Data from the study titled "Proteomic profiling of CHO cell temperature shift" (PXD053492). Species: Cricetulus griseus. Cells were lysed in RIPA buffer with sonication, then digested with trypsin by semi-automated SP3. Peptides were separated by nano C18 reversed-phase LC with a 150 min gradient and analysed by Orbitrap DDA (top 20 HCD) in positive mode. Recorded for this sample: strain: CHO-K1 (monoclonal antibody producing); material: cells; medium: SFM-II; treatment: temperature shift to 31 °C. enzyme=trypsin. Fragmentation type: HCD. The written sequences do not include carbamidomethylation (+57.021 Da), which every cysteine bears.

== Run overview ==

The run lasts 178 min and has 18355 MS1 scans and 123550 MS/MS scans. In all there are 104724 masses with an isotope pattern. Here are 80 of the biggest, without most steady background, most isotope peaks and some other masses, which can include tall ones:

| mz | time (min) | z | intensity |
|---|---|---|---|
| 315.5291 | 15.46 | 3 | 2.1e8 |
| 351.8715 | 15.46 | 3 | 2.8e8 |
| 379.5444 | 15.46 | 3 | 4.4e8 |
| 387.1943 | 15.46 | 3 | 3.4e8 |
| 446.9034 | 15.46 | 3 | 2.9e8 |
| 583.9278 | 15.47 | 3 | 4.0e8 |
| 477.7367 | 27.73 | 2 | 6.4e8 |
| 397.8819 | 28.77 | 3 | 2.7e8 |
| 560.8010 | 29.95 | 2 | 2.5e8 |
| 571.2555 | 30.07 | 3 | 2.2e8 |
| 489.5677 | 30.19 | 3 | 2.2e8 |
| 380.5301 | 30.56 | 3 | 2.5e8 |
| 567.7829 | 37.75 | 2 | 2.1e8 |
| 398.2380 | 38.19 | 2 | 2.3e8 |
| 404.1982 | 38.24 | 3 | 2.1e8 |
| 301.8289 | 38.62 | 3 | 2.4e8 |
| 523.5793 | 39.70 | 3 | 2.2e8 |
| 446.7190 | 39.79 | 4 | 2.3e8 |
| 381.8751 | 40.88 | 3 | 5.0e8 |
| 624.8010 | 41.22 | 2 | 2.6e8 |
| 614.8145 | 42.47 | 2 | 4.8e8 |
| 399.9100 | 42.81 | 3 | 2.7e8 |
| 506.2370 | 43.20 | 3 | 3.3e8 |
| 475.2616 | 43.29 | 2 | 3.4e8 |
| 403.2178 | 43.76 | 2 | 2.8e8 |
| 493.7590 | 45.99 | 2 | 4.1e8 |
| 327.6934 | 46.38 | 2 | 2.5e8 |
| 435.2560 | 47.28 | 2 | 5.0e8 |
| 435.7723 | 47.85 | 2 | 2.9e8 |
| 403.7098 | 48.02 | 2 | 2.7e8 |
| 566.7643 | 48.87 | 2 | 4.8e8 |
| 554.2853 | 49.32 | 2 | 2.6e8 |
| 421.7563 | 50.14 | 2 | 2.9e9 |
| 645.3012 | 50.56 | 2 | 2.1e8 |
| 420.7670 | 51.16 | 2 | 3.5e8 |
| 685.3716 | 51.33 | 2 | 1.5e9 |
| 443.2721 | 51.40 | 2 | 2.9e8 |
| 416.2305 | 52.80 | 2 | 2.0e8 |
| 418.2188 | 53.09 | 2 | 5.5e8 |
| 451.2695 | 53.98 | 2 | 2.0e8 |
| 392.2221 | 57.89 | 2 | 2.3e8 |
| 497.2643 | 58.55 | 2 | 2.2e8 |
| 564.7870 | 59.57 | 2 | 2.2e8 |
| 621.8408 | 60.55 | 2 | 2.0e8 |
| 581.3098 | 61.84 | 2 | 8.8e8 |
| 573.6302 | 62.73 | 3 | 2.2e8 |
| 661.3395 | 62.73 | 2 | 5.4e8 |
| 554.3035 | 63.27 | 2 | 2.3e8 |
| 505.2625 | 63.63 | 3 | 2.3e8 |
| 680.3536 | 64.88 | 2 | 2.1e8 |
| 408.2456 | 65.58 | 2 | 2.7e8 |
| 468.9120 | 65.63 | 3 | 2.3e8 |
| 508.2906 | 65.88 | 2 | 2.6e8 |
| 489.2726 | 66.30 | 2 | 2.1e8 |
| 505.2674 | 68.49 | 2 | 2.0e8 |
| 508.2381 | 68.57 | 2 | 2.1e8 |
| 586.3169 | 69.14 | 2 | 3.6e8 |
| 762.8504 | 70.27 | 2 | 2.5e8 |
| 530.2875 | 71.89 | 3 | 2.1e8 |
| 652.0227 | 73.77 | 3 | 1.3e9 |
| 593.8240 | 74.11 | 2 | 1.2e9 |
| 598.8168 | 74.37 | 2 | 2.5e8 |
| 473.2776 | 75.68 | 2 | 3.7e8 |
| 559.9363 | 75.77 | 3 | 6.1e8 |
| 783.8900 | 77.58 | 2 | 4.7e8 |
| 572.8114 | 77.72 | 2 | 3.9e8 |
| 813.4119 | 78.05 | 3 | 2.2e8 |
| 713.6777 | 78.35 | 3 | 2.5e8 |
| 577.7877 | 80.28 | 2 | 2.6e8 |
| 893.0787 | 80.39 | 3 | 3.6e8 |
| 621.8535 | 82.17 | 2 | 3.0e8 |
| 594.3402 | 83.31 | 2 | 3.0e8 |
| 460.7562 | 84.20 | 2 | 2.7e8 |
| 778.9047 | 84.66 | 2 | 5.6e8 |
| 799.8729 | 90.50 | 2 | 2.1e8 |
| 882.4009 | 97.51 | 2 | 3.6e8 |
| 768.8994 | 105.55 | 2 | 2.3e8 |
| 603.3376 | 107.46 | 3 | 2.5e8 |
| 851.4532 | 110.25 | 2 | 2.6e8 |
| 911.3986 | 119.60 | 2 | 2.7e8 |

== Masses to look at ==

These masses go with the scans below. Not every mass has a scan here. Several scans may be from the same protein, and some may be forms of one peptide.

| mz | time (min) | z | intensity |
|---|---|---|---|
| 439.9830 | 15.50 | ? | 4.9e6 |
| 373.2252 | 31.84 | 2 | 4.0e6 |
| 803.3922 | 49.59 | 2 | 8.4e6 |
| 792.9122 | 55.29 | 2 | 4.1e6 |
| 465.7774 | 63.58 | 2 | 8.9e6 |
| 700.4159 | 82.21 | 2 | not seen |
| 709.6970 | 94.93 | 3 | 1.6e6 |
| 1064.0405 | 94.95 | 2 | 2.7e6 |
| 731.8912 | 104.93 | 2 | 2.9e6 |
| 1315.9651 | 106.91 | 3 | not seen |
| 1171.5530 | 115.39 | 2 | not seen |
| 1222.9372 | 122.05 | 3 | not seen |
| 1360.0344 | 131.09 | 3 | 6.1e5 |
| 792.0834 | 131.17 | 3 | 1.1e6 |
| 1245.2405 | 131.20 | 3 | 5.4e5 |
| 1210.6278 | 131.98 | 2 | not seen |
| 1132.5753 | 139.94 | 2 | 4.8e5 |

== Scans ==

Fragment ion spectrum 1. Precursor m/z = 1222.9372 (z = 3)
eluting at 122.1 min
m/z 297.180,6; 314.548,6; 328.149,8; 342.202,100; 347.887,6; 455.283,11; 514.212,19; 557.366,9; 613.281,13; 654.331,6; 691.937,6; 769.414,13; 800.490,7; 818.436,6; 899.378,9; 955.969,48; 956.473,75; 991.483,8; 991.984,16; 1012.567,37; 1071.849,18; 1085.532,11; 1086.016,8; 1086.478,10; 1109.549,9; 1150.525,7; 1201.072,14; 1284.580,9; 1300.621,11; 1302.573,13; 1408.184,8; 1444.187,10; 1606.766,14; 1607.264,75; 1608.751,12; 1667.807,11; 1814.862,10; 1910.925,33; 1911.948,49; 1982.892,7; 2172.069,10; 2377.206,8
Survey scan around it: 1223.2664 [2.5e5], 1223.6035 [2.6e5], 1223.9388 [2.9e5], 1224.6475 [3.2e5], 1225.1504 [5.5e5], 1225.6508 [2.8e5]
Best match: DIILPTEADVSLTEGMAPPTEDEMVPDKDVTLPK - 90%
Assignments:
internal PTE: 328.149
b_3+: 342.202
b_4+: 455.283
internal PTEAD: 514.212
y_5+: 557.366
internal PTEADV: 613.281
y_7+: 800.490
y_17++: 955.969
y_17++ iso1: 956.473
y_18++: 991.483
y_18++ iso1: 991.984
y_9+: 1012.567
y_20++: 1085.532
y_24++: 1300.621
y_30++: 1606.766
b_16-H2O+: 1667.807
y_17+: 1910.925

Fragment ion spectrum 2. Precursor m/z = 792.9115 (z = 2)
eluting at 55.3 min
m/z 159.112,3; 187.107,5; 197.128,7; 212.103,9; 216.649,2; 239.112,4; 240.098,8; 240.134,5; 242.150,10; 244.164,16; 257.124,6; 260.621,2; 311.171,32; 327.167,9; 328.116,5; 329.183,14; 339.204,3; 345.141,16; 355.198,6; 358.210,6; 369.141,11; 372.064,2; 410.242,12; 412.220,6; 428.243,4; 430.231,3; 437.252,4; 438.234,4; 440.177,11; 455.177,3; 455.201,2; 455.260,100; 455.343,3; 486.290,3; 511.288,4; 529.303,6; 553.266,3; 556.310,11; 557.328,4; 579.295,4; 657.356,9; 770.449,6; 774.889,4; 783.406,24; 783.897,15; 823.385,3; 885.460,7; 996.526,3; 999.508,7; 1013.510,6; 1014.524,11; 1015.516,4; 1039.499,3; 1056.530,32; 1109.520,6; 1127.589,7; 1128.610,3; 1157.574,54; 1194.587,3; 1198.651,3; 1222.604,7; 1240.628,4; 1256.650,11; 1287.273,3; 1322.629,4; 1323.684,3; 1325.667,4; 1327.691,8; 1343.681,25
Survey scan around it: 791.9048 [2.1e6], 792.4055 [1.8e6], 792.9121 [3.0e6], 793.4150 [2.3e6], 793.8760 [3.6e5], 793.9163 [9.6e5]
Best match: AAVSVTGNDITTPPNK - 99%
Assignments:
internal VS-CO: 159.112
internal VS: 187.107
internal PN: 212.103
b_3+: 242.150
b_4-H2O+: 311.171
b_4+: 329.183
y_3+: 358.210
b_5-H2O+: 410.242
y_4-H2O+: 437.252
y_4-NH3+: 438.234
y_4+: 455.260
b_6-H2O+: 511.288
b_6+: 529.303
y_5+: 556.310
y_11++: 579.295
y_6+: 657.356
y_7+: 770.449
y_8+: 885.460
y_9+: 999.508
y_10-NH3+: 1039.499
y_10+: 1056.530
y_11+: 1157.574
y_12+: 1256.650
y_13-H2O+: 1325.667
y_13+: 1343.681

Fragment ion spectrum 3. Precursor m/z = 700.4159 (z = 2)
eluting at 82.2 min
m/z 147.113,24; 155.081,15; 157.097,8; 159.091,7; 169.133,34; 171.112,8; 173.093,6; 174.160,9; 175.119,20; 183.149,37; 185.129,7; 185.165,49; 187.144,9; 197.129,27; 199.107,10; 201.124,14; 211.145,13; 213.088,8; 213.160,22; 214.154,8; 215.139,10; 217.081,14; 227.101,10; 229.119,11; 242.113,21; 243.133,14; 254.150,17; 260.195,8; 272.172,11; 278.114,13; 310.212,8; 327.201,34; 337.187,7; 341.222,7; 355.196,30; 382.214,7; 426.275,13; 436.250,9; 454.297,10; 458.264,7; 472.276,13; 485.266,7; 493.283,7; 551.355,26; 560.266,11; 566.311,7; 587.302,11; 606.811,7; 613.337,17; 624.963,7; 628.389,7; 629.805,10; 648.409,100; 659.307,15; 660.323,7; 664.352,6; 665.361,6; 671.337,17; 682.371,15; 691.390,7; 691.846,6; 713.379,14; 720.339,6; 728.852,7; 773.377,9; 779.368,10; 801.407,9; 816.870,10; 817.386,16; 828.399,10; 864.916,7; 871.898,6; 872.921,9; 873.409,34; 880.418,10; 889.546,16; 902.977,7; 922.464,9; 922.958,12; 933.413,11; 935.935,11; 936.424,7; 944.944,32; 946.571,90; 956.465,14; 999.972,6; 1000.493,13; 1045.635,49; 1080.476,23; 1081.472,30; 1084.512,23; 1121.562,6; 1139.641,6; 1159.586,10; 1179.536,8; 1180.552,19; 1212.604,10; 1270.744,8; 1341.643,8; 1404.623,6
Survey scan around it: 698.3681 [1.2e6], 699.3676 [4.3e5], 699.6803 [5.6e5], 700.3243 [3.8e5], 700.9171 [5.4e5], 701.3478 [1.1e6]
Best match: SGPIVGGALPPPPIK - 99%
Assignments:
y_1+: 147.113
b_3+: 242.113
y_2+: 260.195
internal PIV: 310.212
a_4+: 327.201
b_4-H2O+: 337.187
b_4+: 355.196
b_5-H2O+: 436.250
y_4+: 454.297
b_6-H2O+: 493.283
y_5+: 551.355
y_13++: 628.389
y_6+: 648.409
y_9+: 889.546
y_10+: 946.571
y_11+: 1045.635
Further peaks fit a co-eluting peptide: LVETTTDEKQQDFMFLR/3 at m/z 701.01, with y_1+ 175.119, b_2+ 213.160, y_4+ 566.311, y_5+ 713.379, y_6+ 828.399, y_7+ 956.465, y_8+ 1084.512

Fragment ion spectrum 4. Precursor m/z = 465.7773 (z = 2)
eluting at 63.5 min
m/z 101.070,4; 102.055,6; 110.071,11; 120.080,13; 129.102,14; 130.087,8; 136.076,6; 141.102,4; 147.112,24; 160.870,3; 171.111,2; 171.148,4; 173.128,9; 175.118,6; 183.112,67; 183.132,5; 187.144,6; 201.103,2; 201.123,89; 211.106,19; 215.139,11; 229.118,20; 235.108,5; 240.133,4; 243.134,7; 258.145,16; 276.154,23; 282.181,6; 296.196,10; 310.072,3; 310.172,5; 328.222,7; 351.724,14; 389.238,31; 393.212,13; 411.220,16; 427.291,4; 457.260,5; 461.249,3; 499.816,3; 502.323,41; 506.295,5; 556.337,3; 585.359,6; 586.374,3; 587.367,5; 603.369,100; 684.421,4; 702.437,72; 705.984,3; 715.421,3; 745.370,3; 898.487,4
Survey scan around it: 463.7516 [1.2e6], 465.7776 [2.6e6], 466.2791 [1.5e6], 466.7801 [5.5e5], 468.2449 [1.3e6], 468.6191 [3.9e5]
Best match: EVVTLLEK - 99%
Assignments:
a_1+: 102.055
y_1-H2O+: 129.102
y_1-NH3+: 130.087
y_1+: 147.112
internal TL-CO: 187.144
a_2+: 201.123
b_2-H2O+: 211.106
internal TL: 215.139
b_2+: 229.118
internal LE: 243.134
y_2-H2O+: 258.145
y_2+: 276.154
b_3-H2O+: 310.172
internal TLL: 328.222
y_6++: 351.724
y_3+: 389.238
b_4-H2O+: 411.220
internal VTLL: 427.291
parent-NH3++: 457.260
y_4+: 502.323
y_5-H2O+: 585.359
y_5+: 603.369
y_6-H2O+: 684.421
y_6+: 702.437

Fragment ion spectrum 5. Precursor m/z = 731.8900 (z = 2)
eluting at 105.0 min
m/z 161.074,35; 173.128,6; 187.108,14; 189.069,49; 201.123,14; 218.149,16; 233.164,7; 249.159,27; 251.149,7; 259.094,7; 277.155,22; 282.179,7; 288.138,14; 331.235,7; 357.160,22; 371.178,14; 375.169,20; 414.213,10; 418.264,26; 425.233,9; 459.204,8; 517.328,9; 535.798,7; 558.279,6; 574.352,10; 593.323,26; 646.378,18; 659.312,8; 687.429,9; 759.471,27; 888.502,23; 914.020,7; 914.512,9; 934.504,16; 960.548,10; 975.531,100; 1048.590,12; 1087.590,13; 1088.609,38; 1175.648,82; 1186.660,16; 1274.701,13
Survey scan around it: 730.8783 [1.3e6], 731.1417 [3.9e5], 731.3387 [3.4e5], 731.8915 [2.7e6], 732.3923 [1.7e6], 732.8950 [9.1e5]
Best match: GMVSLSEIEVSLAK - 99%
Assignments:
a_2+: 161.074
internal VS: 187.108
b_2+: 189.069
y_2-NH3+: 201.123
y_2+: 218.149
b_3+: 288.138
y_3+: 331.235
b_4-H2O+: 357.160
b_4+: 375.169
y_4+: 418.264
internal SEIE: 459.204
y_5+: 517.328
y_10-H2O++: 535.798
y_6+: 646.378
y_7+: 759.471
y_8+: 888.502
y_9+: 975.531
y_10+: 1088.609
y_11+: 1175.648
y_12+: 1274.701

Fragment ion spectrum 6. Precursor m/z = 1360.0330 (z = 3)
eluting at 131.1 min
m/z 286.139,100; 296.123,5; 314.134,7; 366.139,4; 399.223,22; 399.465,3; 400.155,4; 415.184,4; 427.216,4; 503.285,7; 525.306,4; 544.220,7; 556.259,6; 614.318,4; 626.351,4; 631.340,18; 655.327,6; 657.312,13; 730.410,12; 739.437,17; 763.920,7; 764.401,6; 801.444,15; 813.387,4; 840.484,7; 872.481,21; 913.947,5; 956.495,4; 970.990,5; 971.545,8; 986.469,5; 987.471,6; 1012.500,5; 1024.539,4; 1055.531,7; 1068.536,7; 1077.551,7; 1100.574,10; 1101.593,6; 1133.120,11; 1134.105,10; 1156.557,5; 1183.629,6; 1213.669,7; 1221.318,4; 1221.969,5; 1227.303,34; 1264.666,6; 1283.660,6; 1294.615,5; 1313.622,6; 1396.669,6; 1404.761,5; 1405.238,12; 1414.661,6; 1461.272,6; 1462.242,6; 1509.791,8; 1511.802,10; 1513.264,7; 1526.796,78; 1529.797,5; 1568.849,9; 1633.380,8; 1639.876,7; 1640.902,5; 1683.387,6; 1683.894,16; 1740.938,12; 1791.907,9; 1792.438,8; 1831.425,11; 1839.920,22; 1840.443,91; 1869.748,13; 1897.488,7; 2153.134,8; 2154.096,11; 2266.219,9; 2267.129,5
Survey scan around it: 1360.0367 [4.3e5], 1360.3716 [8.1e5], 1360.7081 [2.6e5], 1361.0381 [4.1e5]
Best match: DAVLPSETELTLDNN[+0.9840]VTPAKDITLPSELEVAAVQIENK - 45%; or DAVLPSETELTLDN[+0.9840]NVTPAKDITLPSELEVAAVQIENK - 40%; or DAVLPSETELTLDNNVTPAKDITLPSELEVAAVQIENK as its M+1 isotope - 5%
Assignments, taking the likeliest candidate:
b_3+: 286.139
internal PSE-H2O: 296.123
internal PSE: 314.134
b_4+: 399.223
internal PSET: 415.184
internal LPSE: 427.216
y_4+: 503.285
internal PAKDI: 525.306
internal PSETE: 544.220
internal PSELE: 556.259
y_5-NH3+: 614.318
internal PAKDIT: 626.351
y_5+: 631.340
internal PSELEV: 655.327
internal PSETEL: 657.312
y_6+: 730.410
y_14++: 763.920
y_7+: 801.444
b_8+: 813.387
y_8+: 872.481
y_9+: 971.545
b_10+: 1055.531
y_10+: 1100.574
y_21++: 1133.120
b_11+: 1156.557
y_22++: 1183.629
y_11+: 1213.669
y_26++: 1405.238
y_14-NH3+: 1509.791
y_14+: 1526.796
y_29++: 1568.849
y_30++: 1633.380
y_15+: 1639.876
y_31++: 1683.894
y_16+: 1740.938
y_33++: 1791.907
y_34-H2O++: 1831.425
y_34++: 1840.443

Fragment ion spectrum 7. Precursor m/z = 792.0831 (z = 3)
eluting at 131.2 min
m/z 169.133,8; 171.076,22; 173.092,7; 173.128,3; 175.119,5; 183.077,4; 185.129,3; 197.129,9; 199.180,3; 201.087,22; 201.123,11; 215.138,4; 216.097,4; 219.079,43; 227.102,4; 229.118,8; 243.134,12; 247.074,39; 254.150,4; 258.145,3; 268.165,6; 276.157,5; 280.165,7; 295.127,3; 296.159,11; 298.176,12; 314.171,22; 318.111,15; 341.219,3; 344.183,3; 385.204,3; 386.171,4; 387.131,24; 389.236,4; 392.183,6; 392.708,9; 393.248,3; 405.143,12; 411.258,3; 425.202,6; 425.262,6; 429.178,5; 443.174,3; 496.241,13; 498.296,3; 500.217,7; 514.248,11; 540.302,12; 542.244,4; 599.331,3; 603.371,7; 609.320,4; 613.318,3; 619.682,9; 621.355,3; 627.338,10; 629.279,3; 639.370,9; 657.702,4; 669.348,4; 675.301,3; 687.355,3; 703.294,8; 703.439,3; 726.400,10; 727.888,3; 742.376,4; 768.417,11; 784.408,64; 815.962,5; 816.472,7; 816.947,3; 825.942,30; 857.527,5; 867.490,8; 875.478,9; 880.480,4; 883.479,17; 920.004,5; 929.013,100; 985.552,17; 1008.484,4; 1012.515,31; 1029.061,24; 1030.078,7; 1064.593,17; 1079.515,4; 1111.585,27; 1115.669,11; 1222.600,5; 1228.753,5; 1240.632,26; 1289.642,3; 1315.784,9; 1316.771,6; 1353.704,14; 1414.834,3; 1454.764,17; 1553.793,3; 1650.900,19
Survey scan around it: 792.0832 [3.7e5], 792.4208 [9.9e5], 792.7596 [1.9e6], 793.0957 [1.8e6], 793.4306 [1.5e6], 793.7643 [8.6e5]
Compared with scan 4, this peptide measures about 1443.69 Da heavier. Recurring here: that scan's y_2+, y_3+ and y_5+.
Best match: DMASLPESEVSLGKEVVTLLEK - 99%
Assignments:
a_2+: 219.079
b_2+: 247.074
y_2-H2O+: 258.145
y_2+: 276.157
internal SLP-H2O: 280.165
internal SLP: 298.176
b_3+: 318.111
b_4-H2O+: 387.131
y_3+: 389.236
b_4+: 405.143
internal PESE: 443.174
b_5-H2O+: 500.217
internal PESEV: 542.244
y_5+: 603.371
internal PESEVS: 629.279
y_15++: 815.962
y_16++: 880.480
y_17-H2O++: 920.004
y_17++: 929.013
y_18++: 985.552
y_19++: 1029.061
y_20++: 1064.593
y_10+: 1115.669
y_11+: 1228.753
y_12+: 1315.784
y_13+: 1414.834
Further peaks fit a co-eluting peptide: EALEALVPVTIEVEVPFDLHR/3 at m/z 792.76, with y_1+ 175.119, b_2+ 201.087, b_3+ 314.171, y_3+ 425.262, b_5+ 514.248, b_6+ 627.338, y_5+ 687.355, b_7+ 726.400, y_6+ 784.408, y_7+ 883.479, y_8+ 1012.515, y_9+ 1111.585, y_10+ 1240.632, y_12+ 1454.764

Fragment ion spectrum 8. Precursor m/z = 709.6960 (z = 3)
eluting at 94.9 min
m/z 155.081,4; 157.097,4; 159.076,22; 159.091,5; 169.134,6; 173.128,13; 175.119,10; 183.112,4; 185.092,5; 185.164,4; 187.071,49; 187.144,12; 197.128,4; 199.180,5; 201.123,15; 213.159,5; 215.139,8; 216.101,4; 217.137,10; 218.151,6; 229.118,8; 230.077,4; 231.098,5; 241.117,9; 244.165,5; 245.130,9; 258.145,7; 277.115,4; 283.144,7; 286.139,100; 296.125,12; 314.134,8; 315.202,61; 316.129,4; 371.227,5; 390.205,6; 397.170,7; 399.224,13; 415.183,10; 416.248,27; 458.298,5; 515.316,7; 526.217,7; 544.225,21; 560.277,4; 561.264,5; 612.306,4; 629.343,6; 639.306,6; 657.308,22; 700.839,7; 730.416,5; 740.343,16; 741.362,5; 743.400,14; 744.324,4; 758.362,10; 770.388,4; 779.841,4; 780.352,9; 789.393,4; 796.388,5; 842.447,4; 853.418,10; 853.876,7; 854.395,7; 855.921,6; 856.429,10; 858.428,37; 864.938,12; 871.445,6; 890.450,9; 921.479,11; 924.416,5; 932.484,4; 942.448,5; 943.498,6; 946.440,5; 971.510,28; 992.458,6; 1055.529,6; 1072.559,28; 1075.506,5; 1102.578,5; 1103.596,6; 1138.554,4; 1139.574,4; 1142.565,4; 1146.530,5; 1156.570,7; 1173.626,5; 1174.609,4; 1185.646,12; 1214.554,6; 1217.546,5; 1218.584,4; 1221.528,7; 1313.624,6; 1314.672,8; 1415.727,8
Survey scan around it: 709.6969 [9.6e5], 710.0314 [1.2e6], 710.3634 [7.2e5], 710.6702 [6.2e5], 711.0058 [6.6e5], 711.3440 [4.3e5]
Best match: DAVLPSETELTLDNNVTPAK - 99%
Assignments:
internal PS-CO: 157.097
a_2+: 159.076
internal PS: 185.092
internal VL-CO: 185.164
b_2+: 187.071
internal LT-CO: 187.144
internal LT-H2O: 197.128
y_2-NH3+: 201.123
internal VL: 213.159
internal LT: 215.139
y_2+: 218.151
internal LD: 229.118
internal DN: 230.077
internal ET: 231.098
a_3+: 258.145
b_3+: 286.139
internal PSE-H2O: 296.125
internal PSE: 314.134
y_3+: 315.202
a_4+: 371.227
b_4+: 399.224
internal PSET: 415.183
y_4+: 416.248
y_5+: 515.316
internal PSETE: 544.225
internal PSETEL: 657.308
y_7+: 743.400
y_16-H2O++: 855.921
y_16-NH3++: 856.429
y_8+: 858.428
y_16++: 864.938
y_17++: 921.479
b_9-H2O+: 924.416
b_9+: 942.448
y_9+: 971.510
b_10+: 1055.529
y_10+: 1072.559
b_11-H2O+: 1138.554
b_11+: 1156.570
y_11+: 1185.646
y_12+: 1314.672
y_13+: 1415.727

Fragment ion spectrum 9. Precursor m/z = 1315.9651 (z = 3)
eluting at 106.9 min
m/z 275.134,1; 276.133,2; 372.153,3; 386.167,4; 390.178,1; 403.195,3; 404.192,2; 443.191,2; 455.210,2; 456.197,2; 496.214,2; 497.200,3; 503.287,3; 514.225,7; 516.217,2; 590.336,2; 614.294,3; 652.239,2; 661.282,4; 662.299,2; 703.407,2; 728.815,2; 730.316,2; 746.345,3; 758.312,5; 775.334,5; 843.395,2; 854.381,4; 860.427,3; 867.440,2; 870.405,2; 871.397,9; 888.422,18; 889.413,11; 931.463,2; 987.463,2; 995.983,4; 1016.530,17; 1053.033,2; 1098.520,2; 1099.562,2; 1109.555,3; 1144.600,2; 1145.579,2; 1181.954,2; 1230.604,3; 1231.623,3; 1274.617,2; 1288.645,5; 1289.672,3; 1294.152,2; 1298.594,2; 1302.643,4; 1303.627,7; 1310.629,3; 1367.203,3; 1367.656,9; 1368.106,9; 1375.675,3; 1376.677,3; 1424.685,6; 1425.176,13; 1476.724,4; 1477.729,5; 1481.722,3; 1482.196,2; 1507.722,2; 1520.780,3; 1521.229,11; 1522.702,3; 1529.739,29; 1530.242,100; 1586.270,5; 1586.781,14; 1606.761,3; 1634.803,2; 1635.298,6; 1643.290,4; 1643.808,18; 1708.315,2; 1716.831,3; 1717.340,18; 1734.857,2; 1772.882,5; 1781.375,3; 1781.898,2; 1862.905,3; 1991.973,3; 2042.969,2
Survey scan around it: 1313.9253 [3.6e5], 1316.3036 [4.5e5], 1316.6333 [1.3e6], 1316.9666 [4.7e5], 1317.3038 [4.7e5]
Best match: AADQQFNLPIDEGSLENLEQKETSGSQPSELSSGIAR - 99%
Assignments:
b_4+: 386.167
internal QFN: 390.178
internal QQF: 404.192
internal PIDE: 455.210
b_5-H2O+: 496.214
b_5-NH3+: 497.200
y_5+: 503.287
b_5+: 514.225
b_6+: 661.282
y_7+: 703.407
b_7-NH3+: 758.312
b_7+: 775.334
a_8+: 860.427
y_17++: 867.440
b_8-H2O+: 870.405
b_8-NH3+: 871.397
b_8+: 888.422
y_18++: 931.463
y_19-NH3++: 987.463
y_19++: 995.983
y_10+: 1016.530
y_21++: 1109.555
y_11+: 1144.600
y_23++: 1230.604
y_12+: 1231.623
y_13+: 1288.645
y_25++: 1302.643
y_14+: 1375.675
y_14+ iso1: 1376.677
y_27++: 1424.685
y_27++ iso1: 1425.176
y_15+: 1476.724
y_15+ iso1: 1477.729
y_29-NH3++: 1521.229
y_29++: 1529.739
y_29++ iso1: 1530.242
y_30++: 1586.270
y_30++ iso1: 1586.781
y_31-NH3++: 1634.803
y_31-NH3++ iso1: 1635.298
y_31++: 1643.290
y_32-NH3++: 1708.315
y_32++: 1716.831

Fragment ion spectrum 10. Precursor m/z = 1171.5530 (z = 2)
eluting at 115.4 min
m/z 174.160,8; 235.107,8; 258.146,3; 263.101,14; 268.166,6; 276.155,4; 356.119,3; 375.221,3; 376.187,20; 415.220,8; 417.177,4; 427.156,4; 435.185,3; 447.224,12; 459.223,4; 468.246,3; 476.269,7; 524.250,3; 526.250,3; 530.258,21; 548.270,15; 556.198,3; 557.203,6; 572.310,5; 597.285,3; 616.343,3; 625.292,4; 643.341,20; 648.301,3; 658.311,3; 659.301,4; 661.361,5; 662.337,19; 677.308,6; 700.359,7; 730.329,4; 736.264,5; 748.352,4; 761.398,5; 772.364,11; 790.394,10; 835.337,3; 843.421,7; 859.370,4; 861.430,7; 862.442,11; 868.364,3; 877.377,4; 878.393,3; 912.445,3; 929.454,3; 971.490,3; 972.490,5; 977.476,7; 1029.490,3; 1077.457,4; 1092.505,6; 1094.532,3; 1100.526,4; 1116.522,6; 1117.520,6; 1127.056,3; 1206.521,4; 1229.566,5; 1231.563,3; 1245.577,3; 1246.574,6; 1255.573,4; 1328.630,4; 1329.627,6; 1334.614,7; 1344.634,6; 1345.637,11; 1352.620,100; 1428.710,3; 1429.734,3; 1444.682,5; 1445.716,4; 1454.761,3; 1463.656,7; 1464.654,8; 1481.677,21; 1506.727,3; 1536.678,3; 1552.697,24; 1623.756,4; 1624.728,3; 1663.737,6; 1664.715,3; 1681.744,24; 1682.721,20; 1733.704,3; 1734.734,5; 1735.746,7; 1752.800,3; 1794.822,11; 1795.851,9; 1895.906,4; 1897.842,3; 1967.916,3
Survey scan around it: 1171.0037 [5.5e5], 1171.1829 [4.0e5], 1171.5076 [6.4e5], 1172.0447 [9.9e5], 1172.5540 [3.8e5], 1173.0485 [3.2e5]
Best match: DFIATLEAEPYDDTVGETVEK - 90%
Assignments:
a_2+: 235.107
y_2-H2O+: 258.146
b_2+: 263.101
y_2+: 276.155
y_3+: 375.221
b_3+: 376.187
internal ATLE: 415.220
b_4+: 447.224
y_4+: 476.269
b_5-H2O+: 530.258
b_5+: 548.270
b_6-H2O+: 643.341
b_6+: 661.361
y_6+: 662.337
y_7+: 761.398
b_7+: 790.394
b_8-H2O+: 843.421
b_8+: 861.430
y_8+: 862.442
y_9+: 977.476
y_10+: 1092.505
y_11+: 1255.573
y_12-H2O+: 1334.614
y_12+: 1352.620
y_13-H2O+: 1463.656
y_13-NH3+: 1464.654
y_13+: 1481.677
y_14+: 1552.697
y_15-H2O+: 1663.737
y_15-NH3+: 1664.715
y_15+: 1681.744
y_16+: 1794.822
y_17+: 1895.906

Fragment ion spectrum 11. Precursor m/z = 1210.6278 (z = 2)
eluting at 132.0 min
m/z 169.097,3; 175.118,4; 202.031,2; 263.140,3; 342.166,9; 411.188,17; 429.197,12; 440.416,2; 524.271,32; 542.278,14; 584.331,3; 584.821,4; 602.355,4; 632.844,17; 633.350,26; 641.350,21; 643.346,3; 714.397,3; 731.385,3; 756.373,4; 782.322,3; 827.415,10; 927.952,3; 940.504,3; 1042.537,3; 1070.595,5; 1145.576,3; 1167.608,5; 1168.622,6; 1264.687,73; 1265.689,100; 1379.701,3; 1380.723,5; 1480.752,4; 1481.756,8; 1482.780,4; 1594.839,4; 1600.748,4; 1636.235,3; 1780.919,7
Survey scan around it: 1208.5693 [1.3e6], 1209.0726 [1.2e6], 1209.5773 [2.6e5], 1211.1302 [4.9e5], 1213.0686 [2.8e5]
Best match: [+42.0106]-ADLSLVDALTDPPPEIEGEIKR - 99%
Assignments:
y_1+: 175.118
b_3+: 342.166
b_4-H2O+: 411.188
b_4+: 429.197
b_5-H2O+: 524.271
b_5+: 542.278
y_5+: 602.355
y_11++: 632.844
y_11++ iso1: 633.350
b_6+: 641.350
b_7+: 756.373
b_8+: 827.415
b_9+: 940.504
y_9+: 1070.595
y_21-NH3++: 1145.576
y_11+: 1264.687
y_11+ iso1: 1265.689
y_12+: 1379.701
y_13+: 1480.752

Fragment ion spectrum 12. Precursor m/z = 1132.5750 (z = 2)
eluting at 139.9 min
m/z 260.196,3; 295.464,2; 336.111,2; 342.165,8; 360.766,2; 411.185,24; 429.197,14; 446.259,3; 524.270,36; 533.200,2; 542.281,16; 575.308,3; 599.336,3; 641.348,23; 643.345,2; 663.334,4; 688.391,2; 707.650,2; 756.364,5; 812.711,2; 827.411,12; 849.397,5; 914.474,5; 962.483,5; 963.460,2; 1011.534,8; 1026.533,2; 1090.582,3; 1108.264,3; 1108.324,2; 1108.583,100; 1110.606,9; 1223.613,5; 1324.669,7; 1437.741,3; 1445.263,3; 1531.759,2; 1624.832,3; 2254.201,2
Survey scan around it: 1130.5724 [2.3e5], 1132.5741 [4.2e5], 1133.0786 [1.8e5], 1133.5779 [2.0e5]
Relative to scan 11, this peptide measures about 156.11 Da lighter. The peaks in common include that scan's b_3+, b_4+, b_5+, b_6+ and b_8+. Moved by the same mass: that scan's y_5+ to 446.259 (y_4+ here), y_9+ to 914.474 (y_8+ here), y_11+ to 1108.583 (y_10+ here), y_12+ to 1223.613 (y_11+ here), y_13+ to 1324.669 (y_12+ here).
Best match: [+42.0106]-ADLSLVDALTDPPPEIEGEIK - 99%
Assignments:
y_2+: 260.196
b_3+: 342.165
b_4-H2O+: 411.185
b_4+: 429.197
y_4+: 446.259
b_5-H2O+: 524.270
b_5+: 542.281
y_5+: 575.308
b_6+: 641.348
internal PPPEIE: 663.334
y_6+: 688.391
b_8+: 827.411
y_8+: 914.474
y_9+: 1011.534
y_10-H2O+: 1090.582
y_10+: 1108.583
y_11+: 1223.613
y_12+: 1324.669
y_13+: 1437.741

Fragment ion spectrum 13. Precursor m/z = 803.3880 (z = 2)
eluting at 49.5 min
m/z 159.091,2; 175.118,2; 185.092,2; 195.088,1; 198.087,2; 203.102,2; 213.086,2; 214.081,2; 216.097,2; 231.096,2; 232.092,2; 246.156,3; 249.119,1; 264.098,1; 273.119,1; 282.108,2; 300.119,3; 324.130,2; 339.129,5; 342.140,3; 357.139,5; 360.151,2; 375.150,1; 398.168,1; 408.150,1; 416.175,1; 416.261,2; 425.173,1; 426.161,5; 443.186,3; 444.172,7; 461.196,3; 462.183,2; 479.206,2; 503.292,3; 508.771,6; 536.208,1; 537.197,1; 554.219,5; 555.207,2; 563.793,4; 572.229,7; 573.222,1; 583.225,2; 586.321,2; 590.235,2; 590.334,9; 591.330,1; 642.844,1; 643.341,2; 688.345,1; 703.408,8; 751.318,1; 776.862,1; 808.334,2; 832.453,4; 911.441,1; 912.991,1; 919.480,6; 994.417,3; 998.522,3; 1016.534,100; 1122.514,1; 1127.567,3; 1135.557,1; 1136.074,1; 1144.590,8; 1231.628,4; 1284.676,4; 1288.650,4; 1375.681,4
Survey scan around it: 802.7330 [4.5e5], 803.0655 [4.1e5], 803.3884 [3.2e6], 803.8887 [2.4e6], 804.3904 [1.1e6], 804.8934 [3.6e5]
Compared with scan 9, this peptide measures about 2340.11 Da lighter. Recurring here: scan 9's y_5+, y_7+, y_10+, y_11+, y_12+, y_13+ and y_14+.
Best match: ETSGSQPSELSSGIAR - 99%
Assignments:
y_1+: 175.118
internal PS: 185.092
internal SQ-H2O: 198.087
a_2+: 203.102
b_2-H2O+: 213.086
internal SGS-H2O: 214.081
internal SQ: 216.097
b_2+: 231.096
internal SGS: 232.092
y_2+: 246.156
internal GSQ: 273.119
b_3-H2O+: 300.119
b_4-H2O+: 357.139
internal SGSQ: 360.151
b_4+: 375.150
y_4+: 416.261
b_5-H2O+: 444.172
b_5+: 462.183
y_5+: 503.292
y_10++: 508.771
y_11-H2O++: 563.793
b_6-H2O+: 572.229
b_6-NH3+: 573.222
b_6+: 590.235
y_6+: 590.334
y_14++: 688.345
y_7+: 703.408
y_8+: 832.453
y_9+: 919.480
y_10-H2O+: 998.522
y_10+: 1016.534
y_11-NH3+: 1127.567
y_11+: 1144.590
y_12+: 1231.628
y_13+: 1288.650
y_14+: 1375.681

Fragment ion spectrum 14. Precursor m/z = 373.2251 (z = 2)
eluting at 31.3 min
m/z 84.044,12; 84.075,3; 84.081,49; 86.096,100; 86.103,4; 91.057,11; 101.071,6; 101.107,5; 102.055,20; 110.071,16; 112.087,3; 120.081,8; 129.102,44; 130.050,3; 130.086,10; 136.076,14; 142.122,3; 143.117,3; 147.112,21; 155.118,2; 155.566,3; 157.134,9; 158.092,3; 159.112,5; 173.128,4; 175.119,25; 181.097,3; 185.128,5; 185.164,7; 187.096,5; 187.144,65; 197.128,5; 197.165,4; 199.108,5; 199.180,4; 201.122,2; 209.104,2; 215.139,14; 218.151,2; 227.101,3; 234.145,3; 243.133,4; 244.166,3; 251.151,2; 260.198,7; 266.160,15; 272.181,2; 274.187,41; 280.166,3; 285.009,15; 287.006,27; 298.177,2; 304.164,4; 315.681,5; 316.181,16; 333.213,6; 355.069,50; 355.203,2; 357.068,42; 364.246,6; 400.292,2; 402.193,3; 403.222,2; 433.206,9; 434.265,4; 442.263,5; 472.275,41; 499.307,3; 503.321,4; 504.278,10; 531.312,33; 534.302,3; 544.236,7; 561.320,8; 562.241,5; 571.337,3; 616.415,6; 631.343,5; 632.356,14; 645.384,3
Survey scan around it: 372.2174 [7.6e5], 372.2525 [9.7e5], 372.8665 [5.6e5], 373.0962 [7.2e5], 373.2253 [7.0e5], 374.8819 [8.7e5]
Best match: TIPTVSK - 95%
Assignments:
immonium K-NH3: 84.081
immonium L/I: 86.096
immonium K: 101.107
y_1-H2O+: 129.102
y_1-NH3+: 130.086
y_1+: 147.112
a_2+: 187.144
b_2-H2O+: 197.128
b_2+: 215.139
y_2+: 234.145
y_5++: 266.160
internal PTV-H2O: 280.166
internal PTV: 298.177
y_3+: 333.213
y_4+: 434.265
y_5+: 531.312

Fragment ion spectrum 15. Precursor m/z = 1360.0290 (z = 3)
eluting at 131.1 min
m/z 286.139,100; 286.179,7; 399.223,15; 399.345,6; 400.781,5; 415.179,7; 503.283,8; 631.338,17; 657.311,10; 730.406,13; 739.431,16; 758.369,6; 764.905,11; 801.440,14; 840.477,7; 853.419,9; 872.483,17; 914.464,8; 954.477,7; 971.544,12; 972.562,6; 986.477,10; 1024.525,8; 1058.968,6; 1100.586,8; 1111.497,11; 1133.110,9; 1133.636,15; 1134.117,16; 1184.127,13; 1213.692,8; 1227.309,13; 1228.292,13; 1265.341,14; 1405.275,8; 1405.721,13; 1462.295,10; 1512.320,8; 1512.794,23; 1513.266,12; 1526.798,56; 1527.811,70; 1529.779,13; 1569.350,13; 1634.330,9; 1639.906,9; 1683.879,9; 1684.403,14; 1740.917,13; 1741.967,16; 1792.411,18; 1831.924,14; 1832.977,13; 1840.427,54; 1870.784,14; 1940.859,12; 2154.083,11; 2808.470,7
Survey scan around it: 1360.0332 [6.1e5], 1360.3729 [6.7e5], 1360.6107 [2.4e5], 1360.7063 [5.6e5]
Best match: DAVLPSETELTLDNN[+0.9840]VTPAKDITLPSELEVAAVQIENK - 35%; or DAVLPSETELTLDN[+0.9840]NVTPAKDITLPSELEVAAVQIENK - 35%; or something unlisted - 30%
Assignments, taking the likeliest candidate:
b_3+: 286.139
b_4+: 399.223
internal PSET: 415.179
y_4+: 503.283
y_5+: 631.338
internal PSETEL: 657.311
y_6+: 730.406
y_7+: 801.440
y_8+: 872.483
y_9+: 971.544
y_10+: 1100.586
y_21++: 1133.110
y_11+: 1213.692
y_28++: 1512.320
y_14+: 1526.798
y_14+ iso1: 1527.811
y_15+: 1639.906
y_31++: 1683.879
y_16+: 1740.917
y_34-NH3++: 1831.924
y_34++: 1840.427

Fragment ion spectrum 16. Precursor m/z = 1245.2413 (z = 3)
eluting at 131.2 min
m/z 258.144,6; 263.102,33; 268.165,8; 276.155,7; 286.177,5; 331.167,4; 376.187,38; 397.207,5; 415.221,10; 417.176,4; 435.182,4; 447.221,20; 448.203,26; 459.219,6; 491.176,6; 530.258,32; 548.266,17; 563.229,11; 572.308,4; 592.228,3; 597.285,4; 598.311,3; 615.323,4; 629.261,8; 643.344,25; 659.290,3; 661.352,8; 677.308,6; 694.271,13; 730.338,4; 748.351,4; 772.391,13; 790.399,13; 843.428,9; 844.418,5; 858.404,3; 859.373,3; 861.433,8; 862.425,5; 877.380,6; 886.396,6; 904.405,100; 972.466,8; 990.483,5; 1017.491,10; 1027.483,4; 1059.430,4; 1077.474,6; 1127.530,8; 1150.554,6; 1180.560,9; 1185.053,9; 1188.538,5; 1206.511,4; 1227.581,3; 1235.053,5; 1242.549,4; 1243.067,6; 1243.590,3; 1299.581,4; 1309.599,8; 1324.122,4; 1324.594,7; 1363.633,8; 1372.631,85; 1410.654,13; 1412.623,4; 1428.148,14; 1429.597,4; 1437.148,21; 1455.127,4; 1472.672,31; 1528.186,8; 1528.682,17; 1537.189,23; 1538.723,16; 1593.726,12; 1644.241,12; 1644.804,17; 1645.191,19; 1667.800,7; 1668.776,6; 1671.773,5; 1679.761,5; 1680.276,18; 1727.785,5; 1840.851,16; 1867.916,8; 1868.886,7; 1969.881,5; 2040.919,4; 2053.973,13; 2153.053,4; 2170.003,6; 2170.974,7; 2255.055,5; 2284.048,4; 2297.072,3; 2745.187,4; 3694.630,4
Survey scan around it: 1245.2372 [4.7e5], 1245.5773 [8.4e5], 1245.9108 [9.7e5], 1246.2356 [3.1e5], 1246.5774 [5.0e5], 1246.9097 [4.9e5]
Relative to scan 10, this peptide measures about 1391.61 Da heavier. The peaks in common include that scan's b_2+, b_3+, b_4+, b_5+, b_6+, b_7+, b_8+ and y_2+. Shifted by that mass: scan 10's y_4+ to 1867.916 (y_16+ here), y_6+ to 2053.973 (y_18+ here), y_7+ to 2153.053 (y_19+ here).
Best match: DFIATLEAEPYDDTVGETVEKTEYIPLMDGDEK - 99%
Assignments:
y_2-H2O+: 258.144
b_2+: 263.102
internal IAT-H2O: 268.165
y_2+: 276.155
internal IAT: 286.177
b_3+: 376.187
internal ATLE: 415.221
internal LMDG: 417.176
b_4+: 447.221
y_4+: 448.203
internal PYDD: 491.176
b_5-H2O+: 530.258
b_5+: 548.266
y_5+: 563.229
internal PYDDT: 592.228
internal PLMDGD: 629.261
b_6-H2O+: 643.344
b_6+: 661.352
y_6+: 694.271
b_7-H2O+: 772.391
b_7+: 790.399
b_8-H2O+: 843.428
b_8+: 861.433
y_8-H2O+: 886.396
y_8+: 904.405
b_9-H2O+: 972.466
b_9+: 990.483
y_9+: 1017.491
y_18++: 1027.483
y_20++: 1127.530
y_10+: 1180.560
y_21++: 1185.053
y_22++: 1242.549
y_11+: 1309.599
y_23++: 1324.122
y_24-H2O++: 1363.633
y_24++: 1372.631
y_12+: 1410.654
y_25-H2O++: 1428.148
y_25++: 1437.148
y_26++: 1472.672
y_27-H2O++: 1528.186
y_27-NH3++: 1528.682
y_27++: 1537.189
y_13+: 1538.723
y_28++: 1593.726
y_29++: 1644.241
y_14+: 1667.800
y_30++: 1679.761
y_30++ iso1: 1680.276
y_31-NH3++: 1727.785
y_16+: 1867.916
y_18+: 2053.973
y_19+: 2153.053

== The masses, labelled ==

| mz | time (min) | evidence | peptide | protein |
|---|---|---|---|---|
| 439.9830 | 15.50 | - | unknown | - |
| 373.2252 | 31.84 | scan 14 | TIPTVSK | Map4 |
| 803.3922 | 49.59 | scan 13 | ETSGSQPSELSSGIAR | Map4 |
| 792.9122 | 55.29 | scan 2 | AAVSVTGNDITTPPNK | Map4 |
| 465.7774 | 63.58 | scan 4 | EVVTLLEK | Map4 |
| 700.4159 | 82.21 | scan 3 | SGPIVGGALPPPPIK | Ythdf1 |
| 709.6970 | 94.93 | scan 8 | DAVLPSETELTLDNNVTPAK | Map4 |
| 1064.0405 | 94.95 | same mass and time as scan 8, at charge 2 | DAVLPSETELTLDNNVTPAK | Map4 |
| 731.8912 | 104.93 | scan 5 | GMVSLSEIEVSLAK | Map4 |
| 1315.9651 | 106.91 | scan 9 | AADQQFNLPIDEGSLENLEQKETSGSQPSELSSGIAR | Map4 |
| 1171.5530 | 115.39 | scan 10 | DFIATLEAEPYDDTVGETVEK | Map4 |
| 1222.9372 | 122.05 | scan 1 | DIILPTEADVSLTEGMAPPTEDEMVPDKDVTLPK | Map4 |
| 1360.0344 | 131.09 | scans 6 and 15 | DAVLPSETELTLDNN[+0.9840]VTPAKDITLPSELEVAAVQIENK (modification uncertain) | Map4 |
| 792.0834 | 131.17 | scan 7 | DMASLPESEVSLGKEVVTLLEK | Map4 |
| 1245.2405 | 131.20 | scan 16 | DFIATLEAEPYDDTVGETVEKTEYIPLMDGDEK | Map4 |
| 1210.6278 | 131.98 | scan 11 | [+42.0106]-ADLSLVDALTDPPPEIEGEIKR | Map4 |
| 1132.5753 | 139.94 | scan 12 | [+42.0106]-ADLSLVDALTDPPPEIEGEIK | Map4 |

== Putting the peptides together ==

- Scans 1, 2, 4, 5, 6, 7, 8, 9, 10, 11, 12, 13, 14 and 16: 14 peptides of Microtubule-associated protein (Map4, A0A8C2LVF8). These scans cover residues 2-56, 321-354, 385-398, 463-484, 520-557, 595-631, 637-652 and 764-770 of its 1112 residues. Scan 15 may belong here too.